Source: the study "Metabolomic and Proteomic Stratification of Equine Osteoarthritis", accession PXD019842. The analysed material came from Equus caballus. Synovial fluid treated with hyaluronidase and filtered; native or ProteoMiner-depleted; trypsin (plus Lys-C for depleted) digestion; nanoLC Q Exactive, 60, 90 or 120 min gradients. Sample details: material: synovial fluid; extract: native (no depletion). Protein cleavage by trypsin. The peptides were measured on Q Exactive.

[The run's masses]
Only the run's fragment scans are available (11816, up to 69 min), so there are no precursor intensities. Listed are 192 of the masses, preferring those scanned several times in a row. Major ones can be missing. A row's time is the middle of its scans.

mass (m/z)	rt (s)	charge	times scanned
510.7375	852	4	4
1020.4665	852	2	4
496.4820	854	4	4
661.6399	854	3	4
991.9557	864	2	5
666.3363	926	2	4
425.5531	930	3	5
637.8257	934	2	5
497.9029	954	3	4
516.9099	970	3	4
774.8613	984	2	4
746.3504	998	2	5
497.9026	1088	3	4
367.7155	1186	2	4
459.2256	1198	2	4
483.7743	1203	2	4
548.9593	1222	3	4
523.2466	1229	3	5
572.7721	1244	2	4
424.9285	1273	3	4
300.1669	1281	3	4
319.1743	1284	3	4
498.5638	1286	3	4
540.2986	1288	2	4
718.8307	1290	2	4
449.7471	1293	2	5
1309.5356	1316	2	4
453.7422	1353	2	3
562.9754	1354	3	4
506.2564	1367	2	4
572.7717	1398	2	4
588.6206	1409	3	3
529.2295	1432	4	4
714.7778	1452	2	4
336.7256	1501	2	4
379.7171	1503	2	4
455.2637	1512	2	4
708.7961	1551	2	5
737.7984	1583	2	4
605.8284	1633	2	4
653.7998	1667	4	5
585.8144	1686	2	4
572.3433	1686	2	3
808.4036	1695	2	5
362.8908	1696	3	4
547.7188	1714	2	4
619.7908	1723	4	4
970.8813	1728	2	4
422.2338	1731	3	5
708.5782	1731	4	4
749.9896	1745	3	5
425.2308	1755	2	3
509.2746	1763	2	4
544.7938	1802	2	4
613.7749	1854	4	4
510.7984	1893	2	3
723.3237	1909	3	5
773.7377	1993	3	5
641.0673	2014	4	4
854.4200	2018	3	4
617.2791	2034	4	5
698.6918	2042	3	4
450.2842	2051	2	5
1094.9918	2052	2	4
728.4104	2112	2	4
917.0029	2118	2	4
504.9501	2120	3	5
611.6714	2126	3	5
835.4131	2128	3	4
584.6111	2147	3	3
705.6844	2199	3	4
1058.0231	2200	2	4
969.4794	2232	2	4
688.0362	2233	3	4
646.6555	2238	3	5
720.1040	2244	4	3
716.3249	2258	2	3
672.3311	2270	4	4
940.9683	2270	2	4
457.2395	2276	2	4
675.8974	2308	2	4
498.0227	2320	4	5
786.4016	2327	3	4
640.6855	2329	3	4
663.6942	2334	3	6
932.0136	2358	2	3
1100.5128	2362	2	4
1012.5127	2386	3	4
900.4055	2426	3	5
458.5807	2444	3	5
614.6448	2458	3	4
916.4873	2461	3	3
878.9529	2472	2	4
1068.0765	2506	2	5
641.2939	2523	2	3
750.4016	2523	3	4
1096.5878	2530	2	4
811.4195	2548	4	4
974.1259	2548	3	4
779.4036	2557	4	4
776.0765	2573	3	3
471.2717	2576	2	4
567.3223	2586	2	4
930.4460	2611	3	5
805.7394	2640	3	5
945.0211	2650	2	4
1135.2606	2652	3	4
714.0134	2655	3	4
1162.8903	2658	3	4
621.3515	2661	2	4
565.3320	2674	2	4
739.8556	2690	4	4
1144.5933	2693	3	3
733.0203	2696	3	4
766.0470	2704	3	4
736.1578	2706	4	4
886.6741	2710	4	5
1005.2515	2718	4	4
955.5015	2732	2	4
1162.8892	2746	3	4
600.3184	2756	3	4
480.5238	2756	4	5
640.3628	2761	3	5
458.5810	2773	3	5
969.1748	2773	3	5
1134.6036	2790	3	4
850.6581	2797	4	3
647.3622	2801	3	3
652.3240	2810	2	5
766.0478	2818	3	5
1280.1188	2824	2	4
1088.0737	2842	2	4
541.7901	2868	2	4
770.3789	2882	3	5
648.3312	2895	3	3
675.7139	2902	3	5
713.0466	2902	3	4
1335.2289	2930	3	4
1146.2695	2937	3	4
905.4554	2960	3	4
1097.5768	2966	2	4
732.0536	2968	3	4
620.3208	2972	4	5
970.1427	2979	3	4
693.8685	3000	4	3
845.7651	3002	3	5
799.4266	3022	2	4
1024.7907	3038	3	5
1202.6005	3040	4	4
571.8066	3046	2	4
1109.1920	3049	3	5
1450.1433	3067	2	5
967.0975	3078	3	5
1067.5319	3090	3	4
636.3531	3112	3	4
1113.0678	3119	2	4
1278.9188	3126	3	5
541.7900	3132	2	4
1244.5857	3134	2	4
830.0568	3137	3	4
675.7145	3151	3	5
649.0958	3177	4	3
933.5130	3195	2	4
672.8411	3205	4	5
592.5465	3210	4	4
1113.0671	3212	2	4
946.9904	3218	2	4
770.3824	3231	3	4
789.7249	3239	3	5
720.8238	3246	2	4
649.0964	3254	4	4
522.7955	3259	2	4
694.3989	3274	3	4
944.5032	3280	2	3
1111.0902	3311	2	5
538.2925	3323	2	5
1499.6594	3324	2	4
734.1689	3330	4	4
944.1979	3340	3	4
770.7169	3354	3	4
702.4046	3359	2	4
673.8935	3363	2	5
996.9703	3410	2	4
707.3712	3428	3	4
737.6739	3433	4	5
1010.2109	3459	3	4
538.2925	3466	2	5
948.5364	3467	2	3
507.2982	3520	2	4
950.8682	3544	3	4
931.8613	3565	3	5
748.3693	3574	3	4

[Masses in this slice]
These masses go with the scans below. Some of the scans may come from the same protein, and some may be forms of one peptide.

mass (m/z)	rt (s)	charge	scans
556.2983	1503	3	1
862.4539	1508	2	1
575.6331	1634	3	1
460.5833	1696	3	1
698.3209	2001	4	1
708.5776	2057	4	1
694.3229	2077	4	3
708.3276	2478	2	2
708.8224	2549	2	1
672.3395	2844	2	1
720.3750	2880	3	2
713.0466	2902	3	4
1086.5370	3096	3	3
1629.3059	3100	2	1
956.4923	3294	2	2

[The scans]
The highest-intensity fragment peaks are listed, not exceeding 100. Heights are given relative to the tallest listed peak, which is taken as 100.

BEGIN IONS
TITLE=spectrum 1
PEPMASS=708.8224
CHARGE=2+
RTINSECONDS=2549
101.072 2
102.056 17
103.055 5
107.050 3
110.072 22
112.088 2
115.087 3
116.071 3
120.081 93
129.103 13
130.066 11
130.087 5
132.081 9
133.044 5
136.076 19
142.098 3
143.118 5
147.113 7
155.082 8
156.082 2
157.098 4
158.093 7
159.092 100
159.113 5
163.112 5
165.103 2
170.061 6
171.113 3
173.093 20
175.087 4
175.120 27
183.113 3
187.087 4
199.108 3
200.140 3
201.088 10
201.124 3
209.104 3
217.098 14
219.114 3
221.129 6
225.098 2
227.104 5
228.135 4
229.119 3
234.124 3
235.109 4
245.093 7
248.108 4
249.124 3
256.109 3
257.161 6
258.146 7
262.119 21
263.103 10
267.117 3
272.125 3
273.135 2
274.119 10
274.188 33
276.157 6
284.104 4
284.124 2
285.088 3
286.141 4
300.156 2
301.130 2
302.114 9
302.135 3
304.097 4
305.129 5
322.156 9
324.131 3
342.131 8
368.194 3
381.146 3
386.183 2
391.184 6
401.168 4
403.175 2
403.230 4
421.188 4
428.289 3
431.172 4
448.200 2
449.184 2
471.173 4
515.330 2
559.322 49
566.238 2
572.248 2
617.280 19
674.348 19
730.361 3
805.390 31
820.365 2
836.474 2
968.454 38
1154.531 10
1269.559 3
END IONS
Proposed sequence: FN(+0.98)WYMDGVEVR, 95%
Fragment ions:
159.09	imm(W)
120.08	imm(F)
559.32	y5
968.45	y8
274.19	y2
805.39	y7
175.12	y1
136.08	imm(Y)
674.35	y6
102.06	imm(E)
129.10	int(GV-CO)
274.12	int(N(+0.98)W-CO)
263.10	b2
1154.53	y9
302.11	int(N(+0.98)W)
245.09	b2-H2O
158.09	y1-NH3
257.16	y2-NH3
421.19	a3
403.23	y3
304.10	int(MDG)
157.10	int(GV)
401.17	int(DGVE)
235.11	a2
431.17	b3-H2O
286.14	int(GVE)
272.13	int(DGV)
229.12	int(VE)
1269.56	y10
201.12	int(VE-CO)
449.18	b3
112.09	imm(R-NH3)

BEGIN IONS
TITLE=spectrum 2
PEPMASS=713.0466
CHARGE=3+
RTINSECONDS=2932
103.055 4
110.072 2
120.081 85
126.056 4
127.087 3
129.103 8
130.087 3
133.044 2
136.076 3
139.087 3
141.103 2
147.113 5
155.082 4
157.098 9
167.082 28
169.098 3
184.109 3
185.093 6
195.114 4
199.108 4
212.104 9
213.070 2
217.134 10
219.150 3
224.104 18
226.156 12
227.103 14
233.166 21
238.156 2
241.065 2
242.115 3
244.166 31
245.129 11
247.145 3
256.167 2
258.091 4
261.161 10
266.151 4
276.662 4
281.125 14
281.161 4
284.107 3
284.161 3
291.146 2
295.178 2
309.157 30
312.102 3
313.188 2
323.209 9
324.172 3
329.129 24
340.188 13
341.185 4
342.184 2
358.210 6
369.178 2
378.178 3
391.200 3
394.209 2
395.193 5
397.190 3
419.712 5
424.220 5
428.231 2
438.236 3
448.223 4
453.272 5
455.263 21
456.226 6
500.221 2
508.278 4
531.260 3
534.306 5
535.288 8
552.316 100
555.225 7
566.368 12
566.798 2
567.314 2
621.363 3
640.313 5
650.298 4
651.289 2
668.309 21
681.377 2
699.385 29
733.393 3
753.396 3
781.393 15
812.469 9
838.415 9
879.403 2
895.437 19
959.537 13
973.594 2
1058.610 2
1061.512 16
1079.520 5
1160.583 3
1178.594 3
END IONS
Proposed sequence: C(+57.02)PAPELLGGPSVFIFPPNPK, 99%
Fragment ions:
552.32	y5
120.08	imm(F)
244.17	y2
309.16	int(PPN)
699.39	y6
167.08	int(PS-H2O)
329.13	b3
668.31	b6
233.17	int(FI-CO)
455.26	y4
895.44	b9
224.10	int(GPS-H2O)
1061.51	b11-H2O
781.39	b7
227.10	int(PE)
340.19	int(PEL)
959.54	y8
226.16	y2-H2O
245.13	int(FP)
261.16	int(FI)
217.13	int(FP-CO)
212.10	int(PN)
812.47	y7
838.42	b8
157.10	int(PS-CO)
535.29	y5-NH3
129.10	y1-H2O
555.23	b5
456.23	int(FPPN)
185.09	int(PS)
358.21	y3
453.27	int(PELL)
640.31	a6
1079.52	b11
147.11	y1
395.19	int(PAPE)
341.19	y3-NH3
276.66	y5 2+
195.11	int(PP)
258.09	b2
508.28	int(PAPEL)
155.08	int(GP)
266.15	int(PAP)
199.11	int(PE-CO)
650.30	b6-H2O
247.15	int(VF)
219.15	int(VF-CO)
753.40	a7
1178.59	b12
169.10	int(PA)
621.36	int(PAPELL)
127.09	int(GP-CO)
284.16	int(PSV)
438.24	y4-NH3
1160.58	b12-H2O
242.12	int(GPS)
184.11	int(PN-CO)
130.09	y1-NH3
342.18	int(FPP)
141.10	int(PA-CO)
133.04	a1
567.31	int(PELLGG)
1058.61	y9

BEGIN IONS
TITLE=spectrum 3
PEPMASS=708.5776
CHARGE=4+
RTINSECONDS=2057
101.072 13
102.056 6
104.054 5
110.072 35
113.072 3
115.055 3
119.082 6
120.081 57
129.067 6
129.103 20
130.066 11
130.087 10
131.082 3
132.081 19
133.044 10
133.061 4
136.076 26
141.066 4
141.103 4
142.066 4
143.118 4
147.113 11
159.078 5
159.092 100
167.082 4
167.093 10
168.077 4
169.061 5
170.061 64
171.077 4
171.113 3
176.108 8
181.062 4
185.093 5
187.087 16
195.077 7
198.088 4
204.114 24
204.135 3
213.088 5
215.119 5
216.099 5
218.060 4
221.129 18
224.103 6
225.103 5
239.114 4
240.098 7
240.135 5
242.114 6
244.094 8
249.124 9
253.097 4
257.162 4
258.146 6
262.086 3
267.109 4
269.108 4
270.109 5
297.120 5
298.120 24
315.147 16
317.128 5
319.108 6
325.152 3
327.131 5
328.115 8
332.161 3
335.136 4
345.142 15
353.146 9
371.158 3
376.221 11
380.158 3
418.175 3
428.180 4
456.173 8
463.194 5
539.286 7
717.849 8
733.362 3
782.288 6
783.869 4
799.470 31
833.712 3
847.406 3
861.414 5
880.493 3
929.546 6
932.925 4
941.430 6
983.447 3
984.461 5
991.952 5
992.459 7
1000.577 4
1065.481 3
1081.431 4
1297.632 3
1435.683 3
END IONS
Proposed sequence: WQQGTTFTC(+57.02)GVMHEALHNH(+57.02)YTQK, 90%
Fragment ions:
159.09	imm(W)
120.08	imm(F)
110.07	imm(H)
136.08	imm(Y)
298.12	b2-NH3
129.10	y1-H2O
315.15	b2
101.07	imm(Q)
147.11	y1
376.22	y3
130.09	y1-NH3
133.04	imm(C(cam))
717.85	y11 2+
992.46	y16 2+ M+1
539.29	y4
258.15	y2-NH3
319.11	int(TC(+57.02)G)
941.43	y15 2+
102.06	imm(E)
984.46	y7
104.05	imm(M)
991.95	y16 2+
861.41	y14 2+
317.13	int(C(+57.02)GV)
257.16	y2-H2O
932.93	y15-NH3 2+
733.36	y5
983.45	y16-NH3 2+
847.41	y6
1297.63	y10
1065.48	y17 2+
418.18	int(TC(+57.02)GV)

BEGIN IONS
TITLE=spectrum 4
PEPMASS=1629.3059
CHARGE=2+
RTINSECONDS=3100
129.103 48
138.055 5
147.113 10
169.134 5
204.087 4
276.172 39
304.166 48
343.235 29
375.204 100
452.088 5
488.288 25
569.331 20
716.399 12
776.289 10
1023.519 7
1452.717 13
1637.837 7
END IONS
Proposed sequence: (+57.02)-VFALAPGC(+57.02)GTTSDSTVALGC(+57.02)LVSGYFPEPVK, 40%
Fragment ions:
375.20	b3
304.17	b2
129.10	a1
276.17	a2
343.24	y3
488.29	b4
569.33	y5
1452.72	y13
716.40	y6
147.11	y1
1023.52	y9

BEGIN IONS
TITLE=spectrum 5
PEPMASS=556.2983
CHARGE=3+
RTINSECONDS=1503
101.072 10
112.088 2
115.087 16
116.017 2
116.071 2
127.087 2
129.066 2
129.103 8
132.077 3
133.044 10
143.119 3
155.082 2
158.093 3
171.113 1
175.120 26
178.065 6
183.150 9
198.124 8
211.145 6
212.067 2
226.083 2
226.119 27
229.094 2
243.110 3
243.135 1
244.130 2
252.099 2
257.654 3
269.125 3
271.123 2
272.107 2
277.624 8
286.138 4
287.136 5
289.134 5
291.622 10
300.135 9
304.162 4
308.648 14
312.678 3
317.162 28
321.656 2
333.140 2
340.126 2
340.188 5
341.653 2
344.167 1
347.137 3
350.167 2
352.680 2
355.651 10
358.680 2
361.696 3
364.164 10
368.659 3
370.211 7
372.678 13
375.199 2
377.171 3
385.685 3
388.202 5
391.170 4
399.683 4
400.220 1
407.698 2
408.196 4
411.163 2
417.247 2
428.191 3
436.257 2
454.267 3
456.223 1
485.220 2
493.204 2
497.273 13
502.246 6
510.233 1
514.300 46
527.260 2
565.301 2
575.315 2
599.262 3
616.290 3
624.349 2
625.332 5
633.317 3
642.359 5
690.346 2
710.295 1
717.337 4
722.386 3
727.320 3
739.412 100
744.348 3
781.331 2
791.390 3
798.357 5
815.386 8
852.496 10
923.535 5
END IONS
Proposed sequence: C(+57.02)KVNNQALPQPIER, 99%
Fragment ions:
739.41	y6
514.30	y4
226.12	int(PQ)
175.12	y1
308.65	b5 2+
497.27	y4-NH3
372.68	b6 2+
852.50	y7
133.04	a1
101.07	imm(Q)
364.16	b6-NH3 2+
183.15	int(LP-CO)
300.14	b5-NH3 2+
815.39	b7
198.12	int(PQ-CO)
370.21	y6 2+
502.25	b4
211.15	int(LP)
287.14	y2-NH3
388.20	b3
340.19	int(PIE)
923.54	y8
642.36	y5
289.13	b2
625.33	y5-NH3
798.36	b7-NH3
399.68	b7-NH3 2+
408.20	b7 2+
304.16	y2
616.29	b5
722.39	y6-NH3
744.35	b6
599.26	b5-NH3
257.65	y4 2+
243.11	int(NQ)
361.70	y6-NH3 2+
727.32	b6-NH3
312.68	y5-H2O 2+
428.19	int(NNQA)
158.09	y1-NH3
272.11	b2-NH3
436.26	int(LPQP)
271.12	b2-H2O
229.09	int(NN)
485.22	b4-NH3
565.30	int(PQPIE)
417.25	y3
112.09	imm(R-NH3)
624.35	y5-H2O
456.22	b8-NH3 2+
243.14	int(IE)
400.22	y3-NH3

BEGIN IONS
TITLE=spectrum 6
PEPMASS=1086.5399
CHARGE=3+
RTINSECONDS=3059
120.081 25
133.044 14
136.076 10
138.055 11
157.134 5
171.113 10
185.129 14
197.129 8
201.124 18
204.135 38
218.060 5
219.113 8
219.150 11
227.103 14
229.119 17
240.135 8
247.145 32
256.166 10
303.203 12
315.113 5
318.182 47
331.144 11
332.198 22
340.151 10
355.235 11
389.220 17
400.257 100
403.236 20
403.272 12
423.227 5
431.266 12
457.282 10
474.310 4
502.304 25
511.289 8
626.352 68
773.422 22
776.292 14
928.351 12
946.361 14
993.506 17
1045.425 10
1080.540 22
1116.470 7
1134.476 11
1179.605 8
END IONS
Proposed sequence: no peptide assigned

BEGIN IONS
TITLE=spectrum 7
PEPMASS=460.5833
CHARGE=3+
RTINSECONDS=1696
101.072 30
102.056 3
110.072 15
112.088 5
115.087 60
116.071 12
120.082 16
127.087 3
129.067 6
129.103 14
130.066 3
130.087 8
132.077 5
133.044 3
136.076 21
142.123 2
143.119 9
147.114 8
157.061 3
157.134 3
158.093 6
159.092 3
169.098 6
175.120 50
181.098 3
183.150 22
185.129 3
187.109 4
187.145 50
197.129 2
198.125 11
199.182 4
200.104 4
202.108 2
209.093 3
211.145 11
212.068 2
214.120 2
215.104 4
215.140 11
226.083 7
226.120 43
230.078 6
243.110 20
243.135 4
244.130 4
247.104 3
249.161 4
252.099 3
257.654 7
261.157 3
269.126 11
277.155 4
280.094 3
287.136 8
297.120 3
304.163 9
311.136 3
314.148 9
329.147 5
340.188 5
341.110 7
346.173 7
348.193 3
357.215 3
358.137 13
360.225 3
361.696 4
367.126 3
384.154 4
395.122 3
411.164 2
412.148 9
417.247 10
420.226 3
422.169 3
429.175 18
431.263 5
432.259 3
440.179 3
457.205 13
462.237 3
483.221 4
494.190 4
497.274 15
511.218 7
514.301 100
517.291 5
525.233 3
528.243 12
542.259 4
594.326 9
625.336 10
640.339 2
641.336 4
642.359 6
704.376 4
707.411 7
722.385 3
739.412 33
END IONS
Against scan 5, this peptide measures about 287.14 Da lighter. The peaks in common include that scan's y1, y2, y3, y4, y4 2+, y5 and y6. Shifted by that mass: that scan's b4 to 215.10 (b2 here), b5 to 329.15 (b3 here), b6 to 457.21 (b4 here), b7 to 528.24 (b5 here).
Proposed sequence: VN(+0.98)NQALPQPIER, 85% or VNN(+0.98)QALPQPIER, 10%
The doubt is over which residue is modified.
Fragment ions (first sequence):
514.30	y4
175.12	y1
739.41	y6
101.07	imm(Q)
429.18	int(N(+0.98)NQA)
497.27	y4-NH3
358.14	int(N(+0.98)NQ)
457.21	b4
528.24	b5
625.34	y5-NH3
417.25	y3
314.15	int(NQA)
304.16	y2
287.14	y2-NH3
511.22	b5-NH3
257.65	y4 2+
158.09	y1-NH3
642.36	y5
329.15	b3
340.19	int(PIE)
112.09	imm(R-NH3)
517.29	y9-H2O 2+
187.11	a2
215.10	b2
361.70	y6-NH3 2+
440.18	b4-NH3
102.06	imm(E)
311.14	b3-H2O
722.39	y6-NH3

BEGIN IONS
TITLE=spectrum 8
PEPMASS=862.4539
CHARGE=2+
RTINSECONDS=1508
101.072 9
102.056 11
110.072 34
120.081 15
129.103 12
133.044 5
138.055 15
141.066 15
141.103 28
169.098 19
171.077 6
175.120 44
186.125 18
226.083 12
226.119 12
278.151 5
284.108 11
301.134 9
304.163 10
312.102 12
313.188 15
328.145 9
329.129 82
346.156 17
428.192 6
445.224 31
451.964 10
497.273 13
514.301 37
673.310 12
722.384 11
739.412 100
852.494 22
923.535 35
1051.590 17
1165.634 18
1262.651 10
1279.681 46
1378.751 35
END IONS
Against scan 5, the neutral mass is about 57.02 Da heavier. Recurring here: scan 5's y1, y2, y4, y6, y7 and y8. Moved by the same mass: scan 5's b2 to 346.16, b3 to 445.22, b5 to 673.31.
Proposed sequence: (+57.02)-C(+57.02)KVNNQALPQPIER, 70%
Fragment ions:
739.41	y6
329.13	b2-NH3
1279.68	y11
175.12	y1
514.30	y4
1378.75	y12
923.54	y8
445.22	b3
852.49	y7
1165.63	y10
346.16	b2
1051.59	y9
313.19	int(QAL)
497.27	y4-NH3
226.12	int(PQ)
673.31	b5
722.38	y6-NH3
102.06	imm(E)
1262.65	y11-NH3
304.16	y2
101.07	imm(Q)
328.15	b2-H2O
428.19	int(NNQA)
133.04	imm(C(cam))

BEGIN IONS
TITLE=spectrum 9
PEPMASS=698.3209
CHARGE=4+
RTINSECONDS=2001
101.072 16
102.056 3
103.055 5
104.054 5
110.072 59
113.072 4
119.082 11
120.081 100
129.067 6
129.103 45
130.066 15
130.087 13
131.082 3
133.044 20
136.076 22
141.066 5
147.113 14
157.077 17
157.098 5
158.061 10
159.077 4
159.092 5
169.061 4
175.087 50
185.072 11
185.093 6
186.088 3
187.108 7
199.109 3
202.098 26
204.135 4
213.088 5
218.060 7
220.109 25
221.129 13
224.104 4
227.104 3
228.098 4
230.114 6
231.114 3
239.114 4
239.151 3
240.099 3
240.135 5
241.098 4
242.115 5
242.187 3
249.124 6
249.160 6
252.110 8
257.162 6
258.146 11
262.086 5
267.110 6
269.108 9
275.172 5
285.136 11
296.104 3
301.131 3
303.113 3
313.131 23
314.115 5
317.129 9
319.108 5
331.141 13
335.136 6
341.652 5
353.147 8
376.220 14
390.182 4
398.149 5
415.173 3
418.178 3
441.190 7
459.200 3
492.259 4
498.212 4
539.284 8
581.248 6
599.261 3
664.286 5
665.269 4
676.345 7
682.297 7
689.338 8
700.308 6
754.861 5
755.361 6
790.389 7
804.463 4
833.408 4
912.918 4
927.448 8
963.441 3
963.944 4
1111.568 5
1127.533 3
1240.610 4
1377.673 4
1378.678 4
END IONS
Compared with scan 3, this peptide measures about 41.03 Da lighter. Shared peaks include that scan's y1, y3 and y4.
Proposed sequence: W(+15.99)QQGTTFTC(+57.02)GVMHEALHNHYTQK, 99%
Fragment ions:
120.08	imm(F)
110.07	imm(H)
175.09	a1
129.10	y1-H2O
313.13	b2-H2O
136.08	imm(Y)
133.04	imm(C(cam))
101.07	imm(Q)
376.22	y3
147.11	y1
221.13	int(TF-CO)
130.09	y1-NH3
331.14	b2
258.15	y2-NH3
317.13	int(C(+57.02)GV)
269.11	int(MH)
539.28	y4
927.45	y7
689.34	y11 2+
252.11	int(HN)
441.19	b3-H2O
790.39	y6
676.35	y5
218.06	int(C(+57.02)G)
257.16	y2-H2O
700.31	b6-H2O
755.36	y12 2+ M+1
230.11	int(TQ)
249.12	int(TF)
267.11	int(HE)
319.11	int(TC(+57.02)G)
1111.57	y9
754.86	y12 2+
262.09	int(TC(+57.02))
104.05	imm(M)
275.17	y2
141.07	int(GT-H2O)
398.15	int(MHE)
159.09	imm(W)
157.10	int(GV)
314.12	b2-NH3
1240.61	y10
912.92	y15 2+
963.94	y16 2+ M+1
239.11	int(HE-CO)
1378.68	y11 M+1
159.08	int(GT)
1377.67	y11
498.21	b4-H2O
102.06	imm(E)
301.13	int(HY)
599.26	b5-H2O
459.20	b3
415.17	int(NHY)
231.11	int(TF-H2O)
418.18	int(TC(+57.02)GV)
963.44	y16 2+
186.09	int(QG)
131.08	int(GT-CO)

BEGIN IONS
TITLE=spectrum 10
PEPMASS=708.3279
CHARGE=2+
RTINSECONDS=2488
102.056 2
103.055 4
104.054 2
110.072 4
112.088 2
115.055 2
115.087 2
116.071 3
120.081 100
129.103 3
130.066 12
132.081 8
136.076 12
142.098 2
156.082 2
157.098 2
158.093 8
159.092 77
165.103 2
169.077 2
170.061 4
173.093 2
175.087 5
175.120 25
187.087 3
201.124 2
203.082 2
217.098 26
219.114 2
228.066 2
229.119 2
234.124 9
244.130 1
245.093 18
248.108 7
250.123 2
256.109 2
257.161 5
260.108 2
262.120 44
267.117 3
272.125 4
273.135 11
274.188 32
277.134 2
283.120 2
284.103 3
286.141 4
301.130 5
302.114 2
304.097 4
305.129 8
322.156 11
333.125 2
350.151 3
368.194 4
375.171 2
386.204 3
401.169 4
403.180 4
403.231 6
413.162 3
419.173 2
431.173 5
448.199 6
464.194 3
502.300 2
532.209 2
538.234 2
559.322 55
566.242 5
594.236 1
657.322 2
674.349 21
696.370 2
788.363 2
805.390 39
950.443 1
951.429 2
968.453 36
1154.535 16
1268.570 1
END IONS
Against scan 1, this peptide measures about 0.99 Da lighter. Recurring here: that scan's y1, y2, y3, y5, y6, y7, y8 and y9. Shifted by that mass: scan 1's b2 to 262.12, b3 to 448.20, y10 to 1268.57.
Proposed sequence: FNWYMDGVEVR, 99%
Fragment ions:
120.08	imm(F)
159.09	imm(W)
559.32	y5
262.12	b2
805.39	y7
968.45	y8
274.19	y2
175.12	y1
674.35	y6
245.09	b2-NH3
1154.54	y9
136.08	imm(Y)
322.16	int(WY-CO)
273.14	int(NW-CO)
234.12	a2
158.09	y1-NH3
448.20	b3
403.23	y3
257.16	y2-NH3
301.13	int(NW)
431.17	b3-NH3
286.14	int(GVE)
304.10	int(MDG)
272.13	int(DGV)
401.17	int(DGVE)
464.19	int(NWY)
129.10	int(GV-CO)
350.15	int(WY)
386.20	y3-NH3
229.12	int(VE)
657.32	y6-NH3
102.06	imm(E)
112.09	imm(R-NH3)
157.10	int(GV)
201.12	int(VE-CO)
502.30	y4
104.05	imm(M)
788.36	y7-NH3
951.43	y8-NH3
1268.57	y10
594.24	b4-NH3
950.44	y8-H2O

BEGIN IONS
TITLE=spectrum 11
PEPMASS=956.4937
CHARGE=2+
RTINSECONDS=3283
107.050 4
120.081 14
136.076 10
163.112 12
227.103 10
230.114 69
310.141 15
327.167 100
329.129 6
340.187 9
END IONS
Relative to scan 2, the neutral mass is about 225.15 Da lighter. The peaks in common include scan 2's b3. Moved by the same mass: that scan's y4 to 230.11 (y2 here), y5 to 327.17 (y3 here).
Proposed sequence: C(+57.02)PAPELLGGPSVFIFPPN, 60%
Fragment ions:
327.17	y3
230.11	y2
310.14	y3-NH3
120.08	imm(F)
227.10	int(PE)
340.19	int(PEL)
329.13	b3

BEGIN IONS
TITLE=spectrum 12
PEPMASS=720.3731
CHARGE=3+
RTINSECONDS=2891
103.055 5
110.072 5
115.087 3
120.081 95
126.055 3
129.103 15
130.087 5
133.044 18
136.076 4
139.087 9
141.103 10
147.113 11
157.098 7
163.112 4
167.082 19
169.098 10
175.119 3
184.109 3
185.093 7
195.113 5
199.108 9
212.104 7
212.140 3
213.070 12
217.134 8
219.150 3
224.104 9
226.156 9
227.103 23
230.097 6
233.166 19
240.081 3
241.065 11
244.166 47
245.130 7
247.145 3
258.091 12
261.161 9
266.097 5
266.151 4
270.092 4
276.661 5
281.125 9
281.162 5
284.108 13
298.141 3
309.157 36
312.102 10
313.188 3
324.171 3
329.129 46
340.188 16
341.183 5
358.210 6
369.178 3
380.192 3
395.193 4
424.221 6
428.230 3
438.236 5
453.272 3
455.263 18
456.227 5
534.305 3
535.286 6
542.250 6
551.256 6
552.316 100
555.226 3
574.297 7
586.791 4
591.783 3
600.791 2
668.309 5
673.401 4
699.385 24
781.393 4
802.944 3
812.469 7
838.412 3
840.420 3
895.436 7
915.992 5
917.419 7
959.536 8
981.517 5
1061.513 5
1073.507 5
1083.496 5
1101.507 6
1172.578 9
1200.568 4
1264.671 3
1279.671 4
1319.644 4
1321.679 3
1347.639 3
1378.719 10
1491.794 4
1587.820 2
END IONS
Proposed sequence: no peptide assigned

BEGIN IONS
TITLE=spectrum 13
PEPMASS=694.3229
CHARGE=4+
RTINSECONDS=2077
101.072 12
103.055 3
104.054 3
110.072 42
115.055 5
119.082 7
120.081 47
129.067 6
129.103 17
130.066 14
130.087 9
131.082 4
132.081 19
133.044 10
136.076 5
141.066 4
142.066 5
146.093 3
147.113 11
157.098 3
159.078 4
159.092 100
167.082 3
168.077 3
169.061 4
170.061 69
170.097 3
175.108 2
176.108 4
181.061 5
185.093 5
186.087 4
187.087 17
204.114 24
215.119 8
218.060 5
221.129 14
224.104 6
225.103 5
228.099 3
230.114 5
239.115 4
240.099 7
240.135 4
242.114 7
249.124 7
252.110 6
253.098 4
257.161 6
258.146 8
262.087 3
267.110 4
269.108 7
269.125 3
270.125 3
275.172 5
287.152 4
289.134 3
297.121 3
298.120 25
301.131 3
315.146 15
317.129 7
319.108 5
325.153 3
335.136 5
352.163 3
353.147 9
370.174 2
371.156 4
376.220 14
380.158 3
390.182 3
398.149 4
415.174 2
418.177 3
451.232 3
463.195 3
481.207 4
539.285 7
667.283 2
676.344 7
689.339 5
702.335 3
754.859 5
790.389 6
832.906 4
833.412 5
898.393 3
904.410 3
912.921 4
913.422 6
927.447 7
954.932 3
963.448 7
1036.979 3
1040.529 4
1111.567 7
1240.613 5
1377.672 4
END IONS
Compared with scan 3, the neutral mass is about 57.02 Da lighter. The peaks in common include scan 3's b2, y1, y3 and y4. Moved by the same mass, divided by the ion's charge: that scan's y5 to 676.34, y6 to 790.39, y7 to 927.45, y10 to 1240.61, y11 2+ to 689.34.
Proposed sequence: WQQGTTFTC(+57.02)GVMHEALHNHYTQK, 99%
Fragment ions:
159.09	imm(W)
120.08	imm(F)
110.07	imm(H)
298.12	b2-NH3
129.10	y1-H2O
315.15	b2
221.13	int(TF-CO)
376.22	y3
101.07	imm(Q)
147.11	y1
133.04	imm(C(cam))
130.09	y1-NH3
258.15	y2-NH3
269.11	int(MH)
317.13	int(C(+57.02)GV)
676.34	y5
539.29	y4
249.12	int(TF)
1111.57	y9
927.45	y7
963.45	y16 2+
257.16	y2-H2O
252.11	int(HN)
790.39	y6
913.42	y15 2+ M+1
136.08	imm(Y)
689.34	y11 2+
754.86	y12 2+
1240.61	y10
218.06	int(C(+57.02)G)
275.17	y2
833.41	y14 2+ M+1
230.11	int(TQ)
319.11	int(TC(+57.02)G)
141.07	int(GT-H2O)
1377.67	y11
267.11	int(HE)
832.91	y14 2+
1040.53	y8
912.92	y15 2+
186.09	int(QG)
131.08	int(GT-CO)
159.08	int(GT)
239.12	int(HE-CO)
287.15	a2
398.15	int(MHE)
418.18	int(TC(+57.02)GV)
301.13	int(HY)
104.05	imm(M)
262.09	int(TC(+57.02))
157.10	int(GV)
1036.98	y17 2+
954.93	y16-NH3 2+
904.41	y15-NH3 2+
451.23	int(HEAL)
415.17	int(NHY)

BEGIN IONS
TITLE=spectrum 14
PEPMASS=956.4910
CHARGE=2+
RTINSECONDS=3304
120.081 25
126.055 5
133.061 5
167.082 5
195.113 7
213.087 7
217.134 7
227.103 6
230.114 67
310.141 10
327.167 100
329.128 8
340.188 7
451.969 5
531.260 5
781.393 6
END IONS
Relative to scan 2, this peptide measures about 225.15 Da lighter. Recurring here: that scan's b3 and b7. Moved by the same mass: that scan's y3 to 133.06 (y1 here), y4 to 230.11 (y2 here), y5 to 327.17 (y3 here).
Proposed sequence: C(+57.02)PAPELLGGPSVFIFPPN, 90%
Fragment ions:
327.17	y3
230.11	y2
120.08	imm(F)
310.14	y3-NH3
329.13	b3
195.11	int(PP)
340.19	int(PEL)
213.09	y2-NH3
227.10	int(PE)
781.39	b7
133.06	y1

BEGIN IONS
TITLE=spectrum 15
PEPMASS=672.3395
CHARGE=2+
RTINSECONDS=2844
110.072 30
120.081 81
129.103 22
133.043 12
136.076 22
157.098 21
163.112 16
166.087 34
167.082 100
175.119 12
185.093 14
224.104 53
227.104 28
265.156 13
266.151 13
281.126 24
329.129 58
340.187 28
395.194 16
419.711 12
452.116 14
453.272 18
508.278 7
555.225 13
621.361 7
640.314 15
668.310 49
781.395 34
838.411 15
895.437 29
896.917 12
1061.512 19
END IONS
Compared with scan 2, this peptide measures about 793.45 Da lighter. Shared peaks include scan 2's b3, b5, b6, b7, b8 and b9. Moved by the same mass: scan 2's y8 to 166.09 (y1 here), y9 to 265.16 (y2 here).
Proposed sequence: C(+57.02)PAPELLGGPSVF, 99%
Fragment ions:
167.08	int(PS-H2O)
120.08	imm(F)
329.13	b3
668.31	b6
166.09	y1
781.40	b7
895.44	b9
340.19	int(PEL)
227.10	int(PE)
157.10	int(PS-CO)
1061.51	b11-H2O
453.27	int(PELL)
395.19	int(PAPE)
838.41	b8
640.31	a6
185.09	int(PS)
265.16	y2
266.15	int(PAP)
555.23	b5
133.04	a1
621.36	int(PAPELL)
508.28	int(PAPEL)

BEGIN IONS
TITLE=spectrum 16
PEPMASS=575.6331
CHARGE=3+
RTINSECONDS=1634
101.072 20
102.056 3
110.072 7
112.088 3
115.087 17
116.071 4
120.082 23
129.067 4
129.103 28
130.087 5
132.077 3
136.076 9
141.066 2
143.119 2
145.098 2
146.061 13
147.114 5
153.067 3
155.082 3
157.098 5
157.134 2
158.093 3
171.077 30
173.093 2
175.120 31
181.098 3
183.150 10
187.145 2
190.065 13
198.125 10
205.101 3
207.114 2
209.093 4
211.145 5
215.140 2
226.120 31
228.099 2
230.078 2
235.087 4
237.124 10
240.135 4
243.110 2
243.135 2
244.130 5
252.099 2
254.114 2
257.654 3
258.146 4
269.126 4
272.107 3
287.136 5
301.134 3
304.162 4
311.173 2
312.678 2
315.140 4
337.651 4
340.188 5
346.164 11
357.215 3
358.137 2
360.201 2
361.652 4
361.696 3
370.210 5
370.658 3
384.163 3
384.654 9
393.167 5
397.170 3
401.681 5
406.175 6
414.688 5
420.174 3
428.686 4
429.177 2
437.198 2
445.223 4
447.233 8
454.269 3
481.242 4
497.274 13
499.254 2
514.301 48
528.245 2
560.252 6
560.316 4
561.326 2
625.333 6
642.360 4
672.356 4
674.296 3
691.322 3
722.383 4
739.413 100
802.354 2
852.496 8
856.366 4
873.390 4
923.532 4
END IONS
Against scan 5, the neutral mass is about 58.00 Da heavier. Shared peaks include that scan's y2, y4, y4 2+, y5, y6, y6 2+, y7 and y8. Shifted by that mass, divided by the ion's charge: that scan's b4 to 560.25, b5 to 674.30, b5 2+ to 337.65, b6 to 802.35, b6 2+ to 401.68.
Proposed sequence: C(+57.02)K(+58.01)VNNQALPQPIER, 55% or (+58.01)-C(+57.02)KVNNQALPQPIER, 5%
The doubt is over which residue is modified.
Fragment ions (first sequence):
739.41	y6
514.30	y4
175.12	y1
101.07	imm(Q)
497.27	y4-NH3
852.50	y7
560.25	b4
625.33	y5-NH3
393.17	b6-NH3 2+
401.68	b6 2+
370.21	y6 2+
287.14	y2-NH3
340.19	int(PIE)
428.69	b7-NH3 2+
722.38	y6-NH3
923.53	y8
304.16	y2
337.65	b5 2+
873.39	b7
642.36	y5
856.37	b7-NH3
674.30	b5
158.09	y1-NH3
102.06	imm(E)
112.09	imm(R-NH3)
257.65	y4 2+
361.70	y6-NH3 2+
312.68	y5-H2O 2+
802.35	b6
429.18	b3-NH3
437.20	b7 2+

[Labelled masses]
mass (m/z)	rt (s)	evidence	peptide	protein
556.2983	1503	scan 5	C(+57.02)KVNNQALPQPIER	IGHM
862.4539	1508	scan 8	(+57.02)-C(+57.02)KVNNQALPQPIER (uncertain)	IGHM, if the peptide is right
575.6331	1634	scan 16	C(+57.02)K(+58.01)VNNQALPQPIER (uncertain)	IGHM, if the peptide is right
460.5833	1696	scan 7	VN(+0.98)NQALPQPIER (site uncertain)	IGHM
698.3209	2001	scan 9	W(+15.99)QQGTTFTC(+57.02)GVMHEALHNHYTQK	a variant or close relative of IGHM
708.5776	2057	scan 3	WQQGTTFTC(+57.02)GVMHEALHNH(+57.02)YTQK	a variant or close relative of IGHM
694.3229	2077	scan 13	WQQGTTFTC(+57.02)GVMHEALHNHYTQK	a variant or close relative of IGHM
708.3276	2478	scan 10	FNWYMDGVEVR	IGHM
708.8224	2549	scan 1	FN(+0.98)WYMDGVEVR	IGHM
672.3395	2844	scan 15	C(+57.02)PAPELLGGPSVF	IGHM
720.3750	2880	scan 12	unknown	-
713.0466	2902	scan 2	C(+57.02)PAPELLGGPSVFIFPPNPK	IGHM
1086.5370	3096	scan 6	unknown	-
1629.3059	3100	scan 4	(+57.02)-VFALAPGC(+57.02)GTTSDSTVALGC(+57.02)LVSGYFPEPVK (only a guess)	IGHM, if the peptide is right
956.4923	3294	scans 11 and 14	C(+57.02)PAPELLGGPSVFIFPPN	IGHM

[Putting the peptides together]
- Scans 1, 2, 3, 5, 7, 9, 10, 13, 14 and 15: 7 peptides of Immunoglobulin heavy constant mu (IGHM, A0A3Q2I9S7) or of its close relatives. Scans 4, 8, 11 and 16 may belong here too.